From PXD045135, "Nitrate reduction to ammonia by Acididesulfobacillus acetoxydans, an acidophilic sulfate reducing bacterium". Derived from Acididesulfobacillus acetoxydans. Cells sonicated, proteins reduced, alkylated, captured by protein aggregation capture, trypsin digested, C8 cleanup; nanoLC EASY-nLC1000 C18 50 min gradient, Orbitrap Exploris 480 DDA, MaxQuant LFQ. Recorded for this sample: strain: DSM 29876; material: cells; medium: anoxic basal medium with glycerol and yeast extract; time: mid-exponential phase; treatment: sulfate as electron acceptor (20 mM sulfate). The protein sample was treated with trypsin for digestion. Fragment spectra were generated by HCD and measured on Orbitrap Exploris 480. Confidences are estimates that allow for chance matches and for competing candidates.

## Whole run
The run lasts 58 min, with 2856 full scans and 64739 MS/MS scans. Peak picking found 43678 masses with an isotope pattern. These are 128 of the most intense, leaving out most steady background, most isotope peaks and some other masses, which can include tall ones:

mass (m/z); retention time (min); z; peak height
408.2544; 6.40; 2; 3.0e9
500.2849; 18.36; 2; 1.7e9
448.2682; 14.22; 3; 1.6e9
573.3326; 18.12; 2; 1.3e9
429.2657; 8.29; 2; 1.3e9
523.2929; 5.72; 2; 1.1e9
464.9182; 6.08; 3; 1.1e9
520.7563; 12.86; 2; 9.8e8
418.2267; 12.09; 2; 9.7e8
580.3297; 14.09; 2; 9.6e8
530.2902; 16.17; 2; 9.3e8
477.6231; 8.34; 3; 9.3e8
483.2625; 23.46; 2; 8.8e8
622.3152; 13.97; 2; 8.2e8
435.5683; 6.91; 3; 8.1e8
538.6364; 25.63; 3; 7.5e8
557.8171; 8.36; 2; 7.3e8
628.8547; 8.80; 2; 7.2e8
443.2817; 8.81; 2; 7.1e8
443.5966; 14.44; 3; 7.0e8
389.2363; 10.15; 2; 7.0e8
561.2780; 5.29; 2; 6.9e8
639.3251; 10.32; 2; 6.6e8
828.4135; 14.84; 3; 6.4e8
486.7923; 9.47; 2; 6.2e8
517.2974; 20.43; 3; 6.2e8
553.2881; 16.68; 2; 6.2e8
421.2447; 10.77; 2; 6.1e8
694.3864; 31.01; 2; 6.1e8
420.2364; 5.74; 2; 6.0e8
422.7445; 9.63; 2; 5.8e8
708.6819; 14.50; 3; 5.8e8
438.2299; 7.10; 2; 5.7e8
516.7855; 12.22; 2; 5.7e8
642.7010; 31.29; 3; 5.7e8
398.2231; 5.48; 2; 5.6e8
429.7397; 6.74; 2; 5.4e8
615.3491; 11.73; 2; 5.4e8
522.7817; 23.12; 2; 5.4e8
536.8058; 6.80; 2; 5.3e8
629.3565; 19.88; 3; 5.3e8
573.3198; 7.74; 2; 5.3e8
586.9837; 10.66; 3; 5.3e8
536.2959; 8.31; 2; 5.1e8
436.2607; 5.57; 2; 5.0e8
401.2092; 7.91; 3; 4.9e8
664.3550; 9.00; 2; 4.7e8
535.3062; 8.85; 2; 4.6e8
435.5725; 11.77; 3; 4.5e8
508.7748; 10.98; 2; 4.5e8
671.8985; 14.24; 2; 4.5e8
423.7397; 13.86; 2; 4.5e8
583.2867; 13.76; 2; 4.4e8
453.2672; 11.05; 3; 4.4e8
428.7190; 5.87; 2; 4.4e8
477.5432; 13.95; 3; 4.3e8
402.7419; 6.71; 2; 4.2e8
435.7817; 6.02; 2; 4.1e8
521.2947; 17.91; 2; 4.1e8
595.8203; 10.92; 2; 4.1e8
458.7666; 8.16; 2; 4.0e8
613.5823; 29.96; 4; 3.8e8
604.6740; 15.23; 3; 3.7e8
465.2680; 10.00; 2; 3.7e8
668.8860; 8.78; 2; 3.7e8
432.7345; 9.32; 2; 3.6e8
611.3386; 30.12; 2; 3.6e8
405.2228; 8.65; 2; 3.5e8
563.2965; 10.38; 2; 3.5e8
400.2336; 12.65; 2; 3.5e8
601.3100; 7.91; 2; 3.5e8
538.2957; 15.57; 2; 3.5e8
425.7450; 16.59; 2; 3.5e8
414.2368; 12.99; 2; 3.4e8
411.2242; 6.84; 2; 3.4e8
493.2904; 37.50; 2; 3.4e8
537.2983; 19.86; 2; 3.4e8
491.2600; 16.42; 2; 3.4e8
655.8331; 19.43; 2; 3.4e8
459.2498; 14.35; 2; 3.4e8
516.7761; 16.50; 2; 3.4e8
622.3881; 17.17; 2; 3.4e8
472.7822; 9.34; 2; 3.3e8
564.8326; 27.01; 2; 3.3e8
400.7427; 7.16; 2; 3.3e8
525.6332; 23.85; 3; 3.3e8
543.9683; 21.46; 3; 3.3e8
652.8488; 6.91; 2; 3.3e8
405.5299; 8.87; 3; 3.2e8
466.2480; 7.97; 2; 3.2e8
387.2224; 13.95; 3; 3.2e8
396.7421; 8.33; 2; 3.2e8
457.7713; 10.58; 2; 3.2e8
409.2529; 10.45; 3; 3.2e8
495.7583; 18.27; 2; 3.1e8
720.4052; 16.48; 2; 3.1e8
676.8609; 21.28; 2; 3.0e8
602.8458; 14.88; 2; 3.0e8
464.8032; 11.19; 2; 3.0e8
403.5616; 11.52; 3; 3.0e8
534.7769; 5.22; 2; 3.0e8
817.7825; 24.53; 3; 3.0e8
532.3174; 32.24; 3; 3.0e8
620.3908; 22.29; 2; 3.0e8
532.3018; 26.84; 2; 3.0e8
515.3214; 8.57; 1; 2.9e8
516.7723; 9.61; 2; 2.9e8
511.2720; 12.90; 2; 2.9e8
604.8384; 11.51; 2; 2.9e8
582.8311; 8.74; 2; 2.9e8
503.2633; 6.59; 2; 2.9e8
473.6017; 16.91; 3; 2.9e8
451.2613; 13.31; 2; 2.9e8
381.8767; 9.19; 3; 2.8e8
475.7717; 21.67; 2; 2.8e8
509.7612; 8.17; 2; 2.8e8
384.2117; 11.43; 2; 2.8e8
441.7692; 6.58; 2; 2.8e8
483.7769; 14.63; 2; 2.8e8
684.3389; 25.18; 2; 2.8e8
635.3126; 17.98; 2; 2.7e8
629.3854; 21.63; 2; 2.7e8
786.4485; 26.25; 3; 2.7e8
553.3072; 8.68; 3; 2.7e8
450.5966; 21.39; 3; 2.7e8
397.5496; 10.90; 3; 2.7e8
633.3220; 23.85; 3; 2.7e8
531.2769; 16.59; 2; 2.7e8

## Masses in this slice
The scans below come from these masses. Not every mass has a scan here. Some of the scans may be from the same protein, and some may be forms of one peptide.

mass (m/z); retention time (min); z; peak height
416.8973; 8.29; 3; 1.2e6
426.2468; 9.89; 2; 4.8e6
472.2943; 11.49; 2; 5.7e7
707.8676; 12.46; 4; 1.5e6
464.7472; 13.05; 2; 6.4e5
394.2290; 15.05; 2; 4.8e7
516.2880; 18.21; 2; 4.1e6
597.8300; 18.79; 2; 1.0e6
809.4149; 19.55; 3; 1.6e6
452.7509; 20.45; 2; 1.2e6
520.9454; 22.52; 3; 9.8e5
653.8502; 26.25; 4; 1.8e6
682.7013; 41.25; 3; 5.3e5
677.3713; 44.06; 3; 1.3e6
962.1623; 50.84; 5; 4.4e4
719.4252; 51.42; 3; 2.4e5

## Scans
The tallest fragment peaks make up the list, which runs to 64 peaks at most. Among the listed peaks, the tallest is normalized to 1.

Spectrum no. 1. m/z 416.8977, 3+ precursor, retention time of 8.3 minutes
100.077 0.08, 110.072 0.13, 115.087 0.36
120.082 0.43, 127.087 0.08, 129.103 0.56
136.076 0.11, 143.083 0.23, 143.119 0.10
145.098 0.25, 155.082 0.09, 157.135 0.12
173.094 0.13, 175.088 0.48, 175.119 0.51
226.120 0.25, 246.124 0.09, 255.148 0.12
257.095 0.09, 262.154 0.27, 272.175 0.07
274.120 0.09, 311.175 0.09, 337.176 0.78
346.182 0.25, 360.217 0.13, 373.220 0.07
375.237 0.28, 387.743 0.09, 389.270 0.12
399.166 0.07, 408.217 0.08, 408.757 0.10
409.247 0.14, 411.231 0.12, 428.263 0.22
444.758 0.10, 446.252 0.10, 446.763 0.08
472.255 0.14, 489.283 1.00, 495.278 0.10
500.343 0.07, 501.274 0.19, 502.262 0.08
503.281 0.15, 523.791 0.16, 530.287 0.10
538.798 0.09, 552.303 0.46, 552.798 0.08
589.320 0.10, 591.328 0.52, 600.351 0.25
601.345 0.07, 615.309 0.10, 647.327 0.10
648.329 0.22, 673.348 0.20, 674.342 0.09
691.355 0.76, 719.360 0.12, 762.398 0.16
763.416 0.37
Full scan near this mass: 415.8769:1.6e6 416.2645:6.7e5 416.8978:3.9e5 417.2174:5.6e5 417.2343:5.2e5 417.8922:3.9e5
What each peak is: 175.119 -> y1, 272.175 -> y2, 373.220 -> y3, 501.274 -> y4, 600.351 -> y5, 763.416 -> y6, 446.252 -> y7^2, 503.281 -> y8^2, 538.798 -> y9^2, 589.320 -> y10^2, 173.094 -> b2, 255.148 -> y2-NH3, 530.287 -> y9-NH3^2, 155.082 -> b2-H2O, 226.120 -> b3-H2O, 145.098 -> a2, 136.076 -> imm Y
Best candidate: ATANKYVQTPR - 99%

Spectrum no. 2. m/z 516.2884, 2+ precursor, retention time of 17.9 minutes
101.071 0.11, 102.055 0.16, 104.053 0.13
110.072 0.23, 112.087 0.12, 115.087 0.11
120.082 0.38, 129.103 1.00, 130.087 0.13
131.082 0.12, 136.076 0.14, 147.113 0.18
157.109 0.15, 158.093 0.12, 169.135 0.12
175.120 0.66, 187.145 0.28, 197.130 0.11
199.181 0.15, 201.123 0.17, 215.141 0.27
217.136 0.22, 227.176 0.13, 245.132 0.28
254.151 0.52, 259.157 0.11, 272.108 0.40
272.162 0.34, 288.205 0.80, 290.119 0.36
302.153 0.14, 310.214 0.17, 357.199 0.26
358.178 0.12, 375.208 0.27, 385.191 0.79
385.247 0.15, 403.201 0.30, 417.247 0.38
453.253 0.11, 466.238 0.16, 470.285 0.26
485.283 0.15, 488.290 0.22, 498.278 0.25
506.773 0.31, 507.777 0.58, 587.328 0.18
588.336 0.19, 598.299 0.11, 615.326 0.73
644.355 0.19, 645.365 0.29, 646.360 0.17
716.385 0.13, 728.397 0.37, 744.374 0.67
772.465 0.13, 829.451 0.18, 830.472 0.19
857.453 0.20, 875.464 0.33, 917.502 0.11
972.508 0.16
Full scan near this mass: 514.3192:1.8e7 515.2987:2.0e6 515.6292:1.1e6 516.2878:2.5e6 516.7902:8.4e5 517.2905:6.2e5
What each peak is: 175.120 -> y1, 288.205 -> y2, 417.247 -> y3, 728.397 -> y6, 875.464 -> y7, 615.326 -> b5, 744.374 -> b6, 857.453 -> b7, 157.109 -> y1-H2O, 158.093 -> y1-NH3, 598.299 -> b5-NH3, 507.777 -> p-NH3^2, 102.055 -> imm E, 112.087 -> imm R-NH3, 120.082 -> imm F
Best candidate: RFPVDELR - 99%

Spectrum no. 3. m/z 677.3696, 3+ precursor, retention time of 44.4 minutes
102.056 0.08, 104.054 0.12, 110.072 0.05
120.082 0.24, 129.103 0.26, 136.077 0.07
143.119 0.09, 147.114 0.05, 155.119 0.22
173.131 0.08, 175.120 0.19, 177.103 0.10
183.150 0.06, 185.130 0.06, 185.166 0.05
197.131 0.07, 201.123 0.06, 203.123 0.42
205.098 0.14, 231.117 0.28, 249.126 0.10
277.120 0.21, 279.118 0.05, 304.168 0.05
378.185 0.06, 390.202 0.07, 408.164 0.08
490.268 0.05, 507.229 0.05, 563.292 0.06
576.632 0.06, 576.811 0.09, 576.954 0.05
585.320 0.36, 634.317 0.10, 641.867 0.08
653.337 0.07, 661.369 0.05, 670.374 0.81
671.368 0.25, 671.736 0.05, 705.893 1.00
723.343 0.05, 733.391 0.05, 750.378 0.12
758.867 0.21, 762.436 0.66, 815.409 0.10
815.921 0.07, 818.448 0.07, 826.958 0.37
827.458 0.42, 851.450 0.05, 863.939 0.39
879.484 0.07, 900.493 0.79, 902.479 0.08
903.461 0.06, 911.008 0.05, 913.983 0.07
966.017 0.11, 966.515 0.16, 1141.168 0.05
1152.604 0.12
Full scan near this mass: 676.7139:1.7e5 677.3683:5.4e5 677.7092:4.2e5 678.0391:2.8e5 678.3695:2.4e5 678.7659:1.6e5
What each peak is: 175.120 -> y1, 585.320 -> y10^2, 641.867 -> y11^2, 670.374 -> y12^2, 705.893 -> y13^2, 762.436 -> y14^2, 826.958 -> y15^2, 900.493 -> y16^2, 966.017 -> y17^2, 231.117 -> b2, 378.185 -> b3, 507.229 -> b4, 1152.604 -> y10-NH3, 576.811 -> y10-NH3^2, 661.369 -> y12-H2O^2, 818.448 -> y15-NH3^2, 203.123 -> a2, 671.368 -> p-H2O^3, 185.130 -> internal LA, 249.126 -> internal FE-CO, 277.120 -> internal FE, 279.118 -> internal MF, 390.202 -> internal FEL, 408.164 -> internal MFE, 102.056 -> imm E, 104.054 -> imm M, 120.082 -> imm F, 827.458 -> y15^2 isotope, 966.515 -> y17^2 isotope
Best candidate: VMFELAGIPEEVAREALR - 99%

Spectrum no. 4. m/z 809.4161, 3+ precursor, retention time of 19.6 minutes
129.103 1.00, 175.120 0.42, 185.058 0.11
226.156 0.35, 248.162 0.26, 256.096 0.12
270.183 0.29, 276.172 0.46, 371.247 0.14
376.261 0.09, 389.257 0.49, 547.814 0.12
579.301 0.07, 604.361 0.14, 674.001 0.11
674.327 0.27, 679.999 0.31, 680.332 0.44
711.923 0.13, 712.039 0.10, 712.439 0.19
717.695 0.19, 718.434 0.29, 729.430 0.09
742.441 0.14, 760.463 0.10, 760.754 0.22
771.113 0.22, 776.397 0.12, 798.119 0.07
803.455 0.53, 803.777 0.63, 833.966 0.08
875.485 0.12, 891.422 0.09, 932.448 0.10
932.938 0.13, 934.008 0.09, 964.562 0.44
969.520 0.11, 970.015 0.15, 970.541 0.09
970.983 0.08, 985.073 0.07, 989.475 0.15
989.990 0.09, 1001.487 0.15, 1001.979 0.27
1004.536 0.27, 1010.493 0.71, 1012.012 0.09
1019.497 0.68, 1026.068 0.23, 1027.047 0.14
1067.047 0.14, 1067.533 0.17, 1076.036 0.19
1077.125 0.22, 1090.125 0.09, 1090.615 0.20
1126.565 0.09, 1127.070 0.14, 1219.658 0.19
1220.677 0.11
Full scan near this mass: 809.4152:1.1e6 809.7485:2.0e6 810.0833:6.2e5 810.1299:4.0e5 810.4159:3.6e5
What each peak is: 175.120 -> y1, 1019.497 -> y18^2, 679.999 -> y18^3, 1076.036 -> y19^2, 717.695 -> y19^3, 276.172 -> b2, 389.257 -> b3, 1004.536 -> b18^2, 1126.565 -> b20^2, 891.422 -> y15-NH3^2, 1010.493 -> y18-H2O^2, 1067.533 -> y19-NH3^2, 371.247 -> b3-H2O, 680.332 -> y18^3 isotope, 1127.070 -> b20^2 isotope
Best candidate: FKLPAAVNHADDTLSRRDEDR - 60%; something unlisted - 40%

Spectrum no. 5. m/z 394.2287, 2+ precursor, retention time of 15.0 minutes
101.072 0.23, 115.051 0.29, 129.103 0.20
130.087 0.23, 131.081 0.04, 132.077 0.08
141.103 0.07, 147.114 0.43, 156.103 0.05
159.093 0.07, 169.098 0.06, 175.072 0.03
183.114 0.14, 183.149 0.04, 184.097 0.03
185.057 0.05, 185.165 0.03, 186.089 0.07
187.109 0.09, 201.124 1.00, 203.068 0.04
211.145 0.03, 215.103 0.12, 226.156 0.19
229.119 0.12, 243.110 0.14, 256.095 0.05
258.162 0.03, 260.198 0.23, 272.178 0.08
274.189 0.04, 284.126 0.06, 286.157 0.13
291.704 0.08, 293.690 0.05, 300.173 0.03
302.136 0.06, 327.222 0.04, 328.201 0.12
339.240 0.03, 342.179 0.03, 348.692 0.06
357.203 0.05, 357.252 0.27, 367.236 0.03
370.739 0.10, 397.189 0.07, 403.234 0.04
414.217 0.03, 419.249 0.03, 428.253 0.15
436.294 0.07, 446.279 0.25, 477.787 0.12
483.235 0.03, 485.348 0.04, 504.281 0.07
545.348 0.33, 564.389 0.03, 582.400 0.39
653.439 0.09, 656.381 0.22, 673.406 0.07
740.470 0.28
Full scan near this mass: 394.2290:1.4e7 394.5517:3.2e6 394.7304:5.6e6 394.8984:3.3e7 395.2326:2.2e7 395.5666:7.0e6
What each peak is: 147.114 -> y1, 260.198 -> y2, 446.279 -> y3, 545.348 -> y4, 673.406 -> y5, 115.051 -> b2, 243.110 -> b3, 342.179 -> b4, 129.103 -> y1-H2O, 130.087 -> y1-NH3, 656.381 -> y5-NH3, 357.203 -> y6-NH3^2, 414.217 -> internal QVW, 101.072 -> imm Q, 159.093 -> imm W
Best candidate: GGQVWIK - 99%
Likely co-fragmented peptide: DLVDSAPKPIK, charge 3, m/z 394.90; its peaks: 229.119 -> b2, 357.252 -> y3, 485.348 -> y4, 582.400 -> y5, 653.439 -> y6, 740.470 -> y7

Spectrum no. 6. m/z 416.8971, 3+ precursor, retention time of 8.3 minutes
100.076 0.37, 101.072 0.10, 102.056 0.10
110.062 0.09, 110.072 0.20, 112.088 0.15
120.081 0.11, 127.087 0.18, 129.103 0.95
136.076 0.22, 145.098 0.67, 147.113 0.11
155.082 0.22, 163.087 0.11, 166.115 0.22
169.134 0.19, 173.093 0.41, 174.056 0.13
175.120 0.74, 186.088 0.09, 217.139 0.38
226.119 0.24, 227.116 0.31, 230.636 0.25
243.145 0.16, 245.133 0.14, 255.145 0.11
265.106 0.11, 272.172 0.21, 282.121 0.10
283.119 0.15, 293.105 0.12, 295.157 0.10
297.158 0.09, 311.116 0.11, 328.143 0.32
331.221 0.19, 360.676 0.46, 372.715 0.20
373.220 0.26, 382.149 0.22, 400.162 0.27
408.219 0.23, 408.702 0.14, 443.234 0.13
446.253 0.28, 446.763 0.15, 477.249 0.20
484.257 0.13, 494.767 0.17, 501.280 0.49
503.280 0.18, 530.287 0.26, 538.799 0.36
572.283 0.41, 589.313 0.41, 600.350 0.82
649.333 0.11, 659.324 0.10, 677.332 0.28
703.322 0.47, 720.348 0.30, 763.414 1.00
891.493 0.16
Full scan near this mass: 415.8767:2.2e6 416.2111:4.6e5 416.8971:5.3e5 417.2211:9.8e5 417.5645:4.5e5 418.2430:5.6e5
Same precursor as scan 1 and at about the same time. Shared peaks include scan 1's y2, y3, y4, y5, y6, y7^2, y8^2 and y9^2.
What each peak is: 175.120 -> y1, 272.172 -> y2, 373.220 -> y3, 501.280 -> y4, 600.350 -> y5, 763.414 -> y6, 446.253 -> y7^2, 503.280 -> y8^2, 538.799 -> y9^2, 173.093 -> b2, 649.333 -> b6, 255.145 -> y2-NH3, 484.257 -> y4-NH3, 494.767 -> y8-NH3^2, 530.287 -> y9-NH3^2, 155.082 -> b2-H2O, 226.119 -> b3-H2O, 145.098 -> a2, 186.088 -> internal AN, 243.145 -> internal NK, 477.249 -> internal ANKY, 101.072 -> imm Q, 112.088 -> imm R-NH3, 136.076 -> imm Y
Best candidate: ATANKYVQTPR - 99%

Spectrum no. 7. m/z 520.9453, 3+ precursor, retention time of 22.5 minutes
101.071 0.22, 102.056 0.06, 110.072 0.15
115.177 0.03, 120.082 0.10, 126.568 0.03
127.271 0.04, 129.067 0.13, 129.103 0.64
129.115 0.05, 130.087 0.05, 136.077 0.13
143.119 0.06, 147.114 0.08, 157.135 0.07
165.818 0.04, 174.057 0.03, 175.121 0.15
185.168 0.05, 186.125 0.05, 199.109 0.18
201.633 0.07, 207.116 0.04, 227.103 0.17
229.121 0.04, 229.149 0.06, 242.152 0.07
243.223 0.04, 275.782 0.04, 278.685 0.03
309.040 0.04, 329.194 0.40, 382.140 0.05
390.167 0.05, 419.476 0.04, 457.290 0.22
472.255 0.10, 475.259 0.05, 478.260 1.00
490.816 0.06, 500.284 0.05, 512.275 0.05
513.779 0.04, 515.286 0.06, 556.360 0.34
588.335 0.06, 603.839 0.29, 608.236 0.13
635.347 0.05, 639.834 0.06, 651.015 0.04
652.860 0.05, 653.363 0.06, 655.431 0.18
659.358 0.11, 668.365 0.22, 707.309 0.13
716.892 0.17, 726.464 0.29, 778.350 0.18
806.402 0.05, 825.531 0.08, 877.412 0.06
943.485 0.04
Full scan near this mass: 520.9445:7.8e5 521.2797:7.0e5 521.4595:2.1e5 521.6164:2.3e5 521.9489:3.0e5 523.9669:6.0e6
What each peak is: 175.121 -> y1, 329.194 -> y3, 457.290 -> y4, 229.149 -> y4^2, 556.360 -> y5, 278.685 -> y5^2, 655.431 -> y6, 726.464 -> y7, 825.531 -> y8, 603.839 -> y10^2, 668.365 -> y11^2, 716.892 -> y12^2, 478.260 -> y12^3, 129.067 -> b2, 659.358 -> y11-H2O^2, 101.071 -> a2, 390.167 -> internal PEY, 608.236 -> internal PEYW[+31.9898], 707.309 -> internal PEYW[+31.9898]V, 778.350 -> internal PEYW[+31.9898]VA, 102.056 -> imm E, 129.115 -> imm R, 136.077 -> imm Y
Best candidate: GAPEYW[+31.9898]VAVVKPGR - 90%

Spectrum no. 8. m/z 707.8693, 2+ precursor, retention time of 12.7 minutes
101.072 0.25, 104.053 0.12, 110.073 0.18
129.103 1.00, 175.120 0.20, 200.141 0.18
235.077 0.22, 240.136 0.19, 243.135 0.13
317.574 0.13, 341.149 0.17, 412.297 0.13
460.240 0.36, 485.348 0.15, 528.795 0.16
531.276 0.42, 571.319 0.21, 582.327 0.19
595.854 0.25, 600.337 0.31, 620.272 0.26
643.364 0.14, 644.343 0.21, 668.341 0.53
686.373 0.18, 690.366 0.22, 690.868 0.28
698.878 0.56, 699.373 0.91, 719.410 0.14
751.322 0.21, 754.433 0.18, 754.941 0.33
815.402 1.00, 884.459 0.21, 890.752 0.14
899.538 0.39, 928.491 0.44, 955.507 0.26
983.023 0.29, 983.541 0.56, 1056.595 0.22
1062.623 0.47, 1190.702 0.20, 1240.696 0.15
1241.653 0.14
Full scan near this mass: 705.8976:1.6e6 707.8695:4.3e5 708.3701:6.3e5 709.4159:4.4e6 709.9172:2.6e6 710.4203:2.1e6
What each peak is: 175.120 -> y1, 460.240 -> y4, 531.276 -> y5, 668.341 -> y6, 815.402 -> y7, 928.491 -> y8, 1056.595 -> y9, 528.795 -> y9^2, 600.337 -> b5, 884.459 -> b7, 955.507 -> b8, 341.149 -> b3-H2O, 582.327 -> b5-H2O, 698.878 -> p-H2O^2, 101.072 -> imm Q, 104.053 -> imm M, 110.073 -> imm H
Best candidate: ETQKIFHAPGMR - 99%

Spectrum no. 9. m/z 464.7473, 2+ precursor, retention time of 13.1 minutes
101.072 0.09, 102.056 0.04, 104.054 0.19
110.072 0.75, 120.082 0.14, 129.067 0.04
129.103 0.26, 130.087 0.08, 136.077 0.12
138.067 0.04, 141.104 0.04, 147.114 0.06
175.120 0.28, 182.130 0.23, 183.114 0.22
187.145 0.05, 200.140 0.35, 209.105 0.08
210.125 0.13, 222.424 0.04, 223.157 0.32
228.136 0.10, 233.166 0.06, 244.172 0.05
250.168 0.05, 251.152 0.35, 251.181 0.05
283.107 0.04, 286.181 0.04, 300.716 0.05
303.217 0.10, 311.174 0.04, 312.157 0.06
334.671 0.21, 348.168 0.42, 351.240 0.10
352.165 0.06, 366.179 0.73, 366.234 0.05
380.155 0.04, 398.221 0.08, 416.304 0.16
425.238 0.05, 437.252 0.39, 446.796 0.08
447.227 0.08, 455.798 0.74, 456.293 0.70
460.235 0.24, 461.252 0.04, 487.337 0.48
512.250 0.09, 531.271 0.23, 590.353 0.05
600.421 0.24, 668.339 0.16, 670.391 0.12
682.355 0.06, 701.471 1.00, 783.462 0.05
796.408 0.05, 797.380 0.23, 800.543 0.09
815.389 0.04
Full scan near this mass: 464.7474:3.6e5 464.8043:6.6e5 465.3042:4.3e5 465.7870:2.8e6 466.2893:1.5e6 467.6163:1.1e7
Compared with scan 8, this peptide measures about 486.24 Da lighter. Recurring here: scan 8's y1, y4, y5 and y6. Moved by the same mass: that scan's b7 to 398.221 (b3 here).
What each peak is: 175.120 -> y1, 460.235 -> y4, 531.271 -> y5, 668.339 -> y6, 334.671 -> y6^2, 398.221 -> b3, 233.166 -> a2, 104.054 -> imm M, 110.072 -> imm H, 120.082 -> imm F
Best candidate: IFHAPGMR - 95%
Likely co-fragmented peptide: QVTLAIKR, charge 2, m/z 464.80; its peaks: 228.136 -> b2, 303.217 -> y2, 416.304 -> y3, 487.337 -> y4, 600.421 -> y5, 701.471 -> y6, 800.543 -> y7

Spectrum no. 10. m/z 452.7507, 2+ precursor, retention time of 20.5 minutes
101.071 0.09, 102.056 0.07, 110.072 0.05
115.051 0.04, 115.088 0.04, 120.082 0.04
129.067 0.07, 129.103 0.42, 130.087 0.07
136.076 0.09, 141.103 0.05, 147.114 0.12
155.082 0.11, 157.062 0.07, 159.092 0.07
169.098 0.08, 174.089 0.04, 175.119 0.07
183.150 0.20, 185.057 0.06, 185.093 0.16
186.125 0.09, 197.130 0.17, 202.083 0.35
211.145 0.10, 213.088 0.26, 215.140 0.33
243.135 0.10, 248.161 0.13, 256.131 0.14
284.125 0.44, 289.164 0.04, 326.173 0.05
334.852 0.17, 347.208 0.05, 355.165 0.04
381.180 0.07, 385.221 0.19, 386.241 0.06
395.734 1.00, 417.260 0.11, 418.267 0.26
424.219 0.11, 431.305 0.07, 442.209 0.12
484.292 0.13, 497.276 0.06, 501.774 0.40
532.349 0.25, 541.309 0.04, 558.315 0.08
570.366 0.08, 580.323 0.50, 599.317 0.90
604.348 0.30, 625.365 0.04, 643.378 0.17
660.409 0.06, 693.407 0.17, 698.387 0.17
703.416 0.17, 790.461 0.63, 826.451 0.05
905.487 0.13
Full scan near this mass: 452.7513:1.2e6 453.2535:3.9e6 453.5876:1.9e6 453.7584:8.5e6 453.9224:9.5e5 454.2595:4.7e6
What each peak is: 147.114 -> y1, 248.161 -> y2, 418.267 -> y4, 604.348 -> y5, 703.416 -> y6, 202.083 -> b2, 129.103 -> y1-H2O, 130.087 -> y1-NH3, 185.057 -> b2-NH3, 284.125 -> b3-NH3, 174.089 -> a2, 159.092 -> imm W
Best candidate: SNVWGLTK - 99%
Likely co-fragmented peptide: EILPDPIYKNR, charge 3, m/z 453.25; its peaks: 175.119 -> y1, 243.135 -> b2, 289.164 -> y2, 417.260 -> y3, 580.323 -> y4, 693.407 -> y5, 790.461 -> y6, 905.487 -> y7

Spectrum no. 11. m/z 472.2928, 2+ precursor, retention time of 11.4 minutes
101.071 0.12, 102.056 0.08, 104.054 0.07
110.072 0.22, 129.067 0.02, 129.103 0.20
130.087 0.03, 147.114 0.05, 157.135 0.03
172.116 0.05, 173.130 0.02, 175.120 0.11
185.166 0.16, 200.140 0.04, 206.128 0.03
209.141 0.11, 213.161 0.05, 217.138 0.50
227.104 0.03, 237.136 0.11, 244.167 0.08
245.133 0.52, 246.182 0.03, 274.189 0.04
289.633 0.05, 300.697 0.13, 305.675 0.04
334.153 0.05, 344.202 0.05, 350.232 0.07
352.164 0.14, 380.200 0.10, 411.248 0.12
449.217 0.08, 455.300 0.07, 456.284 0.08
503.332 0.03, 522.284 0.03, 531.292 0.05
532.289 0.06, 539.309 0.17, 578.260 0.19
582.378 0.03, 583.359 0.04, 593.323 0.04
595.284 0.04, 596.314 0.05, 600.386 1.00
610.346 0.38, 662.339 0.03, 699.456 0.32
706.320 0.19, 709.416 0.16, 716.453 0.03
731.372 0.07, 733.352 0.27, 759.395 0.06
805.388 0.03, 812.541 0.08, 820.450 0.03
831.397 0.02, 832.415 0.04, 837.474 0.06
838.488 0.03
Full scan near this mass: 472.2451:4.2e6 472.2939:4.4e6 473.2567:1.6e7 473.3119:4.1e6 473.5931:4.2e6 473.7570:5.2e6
What each peak is: 147.114 -> y1, 246.182 -> y2, 503.332 -> y4, 600.386 -> y5, 300.697 -> y5^2, 699.456 -> y6, 350.232 -> y6^2, 812.541 -> y7, 245.133 -> b2, 344.202 -> b3, 129.103 -> y1-H2O, 130.087 -> y1-NH3, 582.378 -> y5-H2O, 583.359 -> y5-NH3, 217.138 -> a2, 185.166 -> internal LV-CO, 213.161 -> internal LV, 104.054 -> imm M
Best candidate: MLVPTRVK - 99%
Likely co-fragmented peptide: HVDPEQVAQHVR, charge 3, m/z 472.25; its peaks: 175.120 -> y1, 237.136 -> b2, 274.189 -> y2, 352.164 -> b3, 411.248 -> y3, 449.217 -> b4, 539.309 -> y4, 578.260 -> b5, 610.346 -> y5, 706.320 -> b6, 709.416 -> y6, 805.388 -> b7, 837.474 -> y7

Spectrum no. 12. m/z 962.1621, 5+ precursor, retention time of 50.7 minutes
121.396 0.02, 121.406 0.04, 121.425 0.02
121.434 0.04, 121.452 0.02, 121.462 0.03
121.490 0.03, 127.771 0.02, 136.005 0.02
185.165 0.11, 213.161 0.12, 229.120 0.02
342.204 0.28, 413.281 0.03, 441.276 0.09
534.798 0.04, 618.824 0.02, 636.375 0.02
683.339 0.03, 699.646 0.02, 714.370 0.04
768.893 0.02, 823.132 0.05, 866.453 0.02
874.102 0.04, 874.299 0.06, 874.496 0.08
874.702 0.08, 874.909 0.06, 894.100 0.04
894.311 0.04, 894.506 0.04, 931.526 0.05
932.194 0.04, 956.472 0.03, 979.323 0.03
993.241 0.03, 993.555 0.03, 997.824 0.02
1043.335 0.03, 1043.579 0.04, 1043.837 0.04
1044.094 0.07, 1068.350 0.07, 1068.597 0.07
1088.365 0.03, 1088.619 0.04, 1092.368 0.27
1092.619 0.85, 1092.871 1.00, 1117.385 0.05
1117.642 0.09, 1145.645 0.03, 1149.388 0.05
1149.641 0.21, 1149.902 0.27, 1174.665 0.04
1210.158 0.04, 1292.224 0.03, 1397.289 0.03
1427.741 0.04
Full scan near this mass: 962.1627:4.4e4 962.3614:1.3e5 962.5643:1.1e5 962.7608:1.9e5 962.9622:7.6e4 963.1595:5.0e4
What each peak is: no ion series assigned
Best candidate: unknown

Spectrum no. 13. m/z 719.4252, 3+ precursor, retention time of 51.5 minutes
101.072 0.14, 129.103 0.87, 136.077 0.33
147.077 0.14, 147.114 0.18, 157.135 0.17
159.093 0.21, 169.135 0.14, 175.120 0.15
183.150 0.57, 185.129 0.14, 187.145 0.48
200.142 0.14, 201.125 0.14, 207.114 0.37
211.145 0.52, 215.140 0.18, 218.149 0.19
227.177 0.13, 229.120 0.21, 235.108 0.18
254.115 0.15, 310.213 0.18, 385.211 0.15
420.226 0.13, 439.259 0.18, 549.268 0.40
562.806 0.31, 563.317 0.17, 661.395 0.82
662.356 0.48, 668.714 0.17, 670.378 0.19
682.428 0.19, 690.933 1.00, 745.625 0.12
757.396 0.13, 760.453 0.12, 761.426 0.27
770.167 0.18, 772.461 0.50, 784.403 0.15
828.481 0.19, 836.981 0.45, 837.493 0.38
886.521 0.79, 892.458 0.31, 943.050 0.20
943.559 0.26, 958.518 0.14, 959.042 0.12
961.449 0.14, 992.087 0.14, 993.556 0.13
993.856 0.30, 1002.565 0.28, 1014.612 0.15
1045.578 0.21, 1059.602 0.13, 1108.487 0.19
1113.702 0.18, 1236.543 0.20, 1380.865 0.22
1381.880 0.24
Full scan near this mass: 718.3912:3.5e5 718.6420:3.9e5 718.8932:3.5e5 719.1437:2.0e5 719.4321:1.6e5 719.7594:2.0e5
What each peak is: 147.114 -> y1, 218.149 -> y2, 1014.612 -> y9, 1113.702 -> y10, 1380.865 -> y13, 690.933 -> y13^2, 772.461 -> y14^2, 836.981 -> y15^2, 886.521 -> y16^2, 943.050 -> y17^2, 661.395 -> y18^3, 385.211 -> b4, 129.103 -> y1-H2O, 200.142 -> y2-H2O, 201.125 -> y2-NH3, 682.428 -> y13-NH3^2, 828.481 -> y15-NH3^2, 254.115 -> b3-H2O, 147.077 -> a2, 310.213 -> internal PLV, 439.259 -> internal PLVE, 136.077 -> imm Y, 943.559 -> y17^2 isotope, 1381.880 -> y13 isotope
Best candidate: SSPLVEYPGIVDKVVELLAK - 90%
Likely co-fragmented peptide: ILAEKDPAKLPWKELGVDIVIESTGR, charge 4, m/z 720.17; its peaks: 175.120 -> y1, 227.177 -> b2, 420.226 -> y4, 549.268 -> y5, 662.356 -> y6, 670.378 -> b6, 761.426 -> y7

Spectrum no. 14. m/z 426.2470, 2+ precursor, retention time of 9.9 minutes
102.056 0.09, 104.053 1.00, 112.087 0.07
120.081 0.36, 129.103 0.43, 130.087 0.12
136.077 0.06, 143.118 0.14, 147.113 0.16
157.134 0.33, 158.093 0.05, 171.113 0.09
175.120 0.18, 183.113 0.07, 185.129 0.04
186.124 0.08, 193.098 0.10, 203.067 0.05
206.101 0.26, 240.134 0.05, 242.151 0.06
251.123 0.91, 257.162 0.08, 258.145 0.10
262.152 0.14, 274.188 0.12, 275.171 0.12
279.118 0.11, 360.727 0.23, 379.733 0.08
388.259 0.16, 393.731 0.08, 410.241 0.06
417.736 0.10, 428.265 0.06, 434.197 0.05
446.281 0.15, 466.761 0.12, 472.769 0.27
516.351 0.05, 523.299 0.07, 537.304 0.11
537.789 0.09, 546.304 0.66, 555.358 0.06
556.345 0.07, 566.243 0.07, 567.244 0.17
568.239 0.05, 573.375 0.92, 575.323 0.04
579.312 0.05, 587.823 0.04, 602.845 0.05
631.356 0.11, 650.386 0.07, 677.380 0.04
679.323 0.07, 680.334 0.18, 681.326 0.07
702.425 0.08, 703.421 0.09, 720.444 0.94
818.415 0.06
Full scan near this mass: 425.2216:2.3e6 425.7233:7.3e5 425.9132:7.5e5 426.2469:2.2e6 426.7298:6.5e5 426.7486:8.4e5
What each peak is: 147.113 -> y1, 275.171 -> y2, 388.259 -> y3, 516.351 -> y4, 573.375 -> y5, 720.444 -> y6, 360.727 -> y6^2, 279.118 -> b2, 129.103 -> y1-H2O, 130.087 -> y1-NH3, 257.162 -> y2-H2O, 258.145 -> y2-NH3, 556.345 -> y5-NH3, 703.421 -> y6-NH3, 251.123 -> a2, 417.736 -> p-NH3^2, 186.124 -> internal GK, 242.151 -> internal LQ, 446.281 -> internal FGKL, 104.053 -> imm M, 120.081 -> imm F
Best candidate: MFGKLQK - 99%

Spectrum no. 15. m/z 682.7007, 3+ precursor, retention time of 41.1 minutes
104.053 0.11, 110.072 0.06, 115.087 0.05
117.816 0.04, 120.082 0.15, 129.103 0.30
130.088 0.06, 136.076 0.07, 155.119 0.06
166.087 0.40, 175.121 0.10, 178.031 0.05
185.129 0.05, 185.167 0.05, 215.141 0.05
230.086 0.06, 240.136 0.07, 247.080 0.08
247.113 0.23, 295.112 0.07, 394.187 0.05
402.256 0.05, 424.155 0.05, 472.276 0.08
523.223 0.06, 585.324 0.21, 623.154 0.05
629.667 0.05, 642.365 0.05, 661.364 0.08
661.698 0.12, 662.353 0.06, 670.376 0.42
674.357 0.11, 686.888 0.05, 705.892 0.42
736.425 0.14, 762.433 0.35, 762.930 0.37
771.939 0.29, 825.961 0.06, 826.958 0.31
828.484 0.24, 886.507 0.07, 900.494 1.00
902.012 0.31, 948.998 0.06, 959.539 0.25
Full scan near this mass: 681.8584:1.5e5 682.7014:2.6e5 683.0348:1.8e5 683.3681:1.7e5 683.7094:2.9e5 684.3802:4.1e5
Against scan 3, this peptide measures about 15.99 Da heavier. Shared peaks include scan 3's y1, y10^2, y12^2, y13^2, y14^2, y15^2 and y16^2. Moved by the same mass: scan 3's b2 to 247.113, b3 to 394.187, b4 to 523.223.
What each peak is: 175.121 -> y1, 472.276 -> y8^2, 585.324 -> y10^2, 670.376 -> y12^2, 705.892 -> y13^2, 762.433 -> y14^2, 826.958 -> y15^2, 900.494 -> y16^2, 247.113 -> b2, 394.187 -> b3, 523.223 -> b4, 661.364 -> y12-H2O^2, 185.129 -> internal LA, 295.112 -> internal M[+15.9949]F, 424.155 -> internal M[+15.9949]FE, 104.053 -> imm M, 120.082 -> imm F, 762.930 -> y14^2 isotope
Best candidate: VM[+15.9949]FELAGIPEEVAREALR - 90%

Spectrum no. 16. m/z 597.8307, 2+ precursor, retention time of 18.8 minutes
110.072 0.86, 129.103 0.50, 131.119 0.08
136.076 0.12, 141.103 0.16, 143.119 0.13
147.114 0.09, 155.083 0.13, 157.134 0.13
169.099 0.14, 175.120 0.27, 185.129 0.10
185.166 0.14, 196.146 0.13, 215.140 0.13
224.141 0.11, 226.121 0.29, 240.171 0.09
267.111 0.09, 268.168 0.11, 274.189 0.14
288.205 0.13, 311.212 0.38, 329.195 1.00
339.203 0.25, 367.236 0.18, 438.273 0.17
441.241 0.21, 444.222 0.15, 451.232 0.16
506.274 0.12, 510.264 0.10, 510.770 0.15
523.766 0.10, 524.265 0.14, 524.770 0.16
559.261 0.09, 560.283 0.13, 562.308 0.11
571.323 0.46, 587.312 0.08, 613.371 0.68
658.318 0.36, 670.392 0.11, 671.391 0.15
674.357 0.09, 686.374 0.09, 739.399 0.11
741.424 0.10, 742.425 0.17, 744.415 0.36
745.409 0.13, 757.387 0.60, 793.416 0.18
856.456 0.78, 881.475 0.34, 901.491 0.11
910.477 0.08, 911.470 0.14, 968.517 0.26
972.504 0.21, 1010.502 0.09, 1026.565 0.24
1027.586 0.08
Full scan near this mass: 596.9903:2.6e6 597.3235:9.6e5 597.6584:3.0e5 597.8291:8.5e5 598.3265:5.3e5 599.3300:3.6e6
What each peak is: 175.120 -> y1, 329.195 -> y3, 444.222 -> y4, 658.318 -> y6, 757.387 -> y7, 856.456 -> y8, 1026.565 -> y10, 562.308 -> y11^2, 169.099 -> b2, 226.121 -> b3, 339.203 -> b4, 438.273 -> b5, 141.103 -> a2, 268.168 -> internal PGI, 367.236 -> internal PGIV
Best candidate: APGIVVVDDPGR - 99%

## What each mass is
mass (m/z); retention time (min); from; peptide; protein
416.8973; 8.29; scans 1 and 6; ATANKYVQTPR; DNA-directed RNA polymerase (A0A8S0XUS4)
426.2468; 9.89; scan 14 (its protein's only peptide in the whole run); MFGKLQK; Sporulation protein YqfC (A0A8S0XDF9) (rests on one peptide)
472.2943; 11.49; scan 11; MLVPTRVK; rplP
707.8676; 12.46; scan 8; ETQKIFHAPGMR; asd
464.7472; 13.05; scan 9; IFHAPGMR; asd
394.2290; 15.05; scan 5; GGQVWIK; rplP
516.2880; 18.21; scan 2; RFPVDELR; asd
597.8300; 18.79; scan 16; APGIVVVDDPGR; asd
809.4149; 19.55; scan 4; FKLPAAVNHADDTLSRRDEDR (uncertain); Glycerophosphodiester phosphodiesterase domain protein (A0A8S0WML7), if the peptide is right
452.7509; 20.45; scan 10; SNVWGLTK; pyrB
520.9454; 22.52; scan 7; GAPEYW[+31.9898]VAVVKPGR; rplP
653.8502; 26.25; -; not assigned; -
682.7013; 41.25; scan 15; VM[+15.9949]FELAGIPEEVAREALR; rplP
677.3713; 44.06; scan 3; VMFELAGIPEEVAREALR; rplP
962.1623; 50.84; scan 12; not assigned; -
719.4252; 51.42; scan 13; SSPLVEYPGIVDKVVELLAK; Glycerophosphodiester phosphodiesterase domain protein (A0A8S0WML7)

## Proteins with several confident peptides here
- Scans 2, 8, 9 and 16: 4 peptides of Aspartate-semialdehyde dehydrogenase (asd, A0A8S0WH87). These scans cover residues 25-32, 214-225 and 263-274 of its 330 residues.
- Scans 3, 5, 7, 11 and 15: 4 peptides of Large ribosomal subunit protein uL16 (rplP, A0A8S0W1Z0). These scans cover residues 1-8, 61-67 and 88-119 of its 145 residues.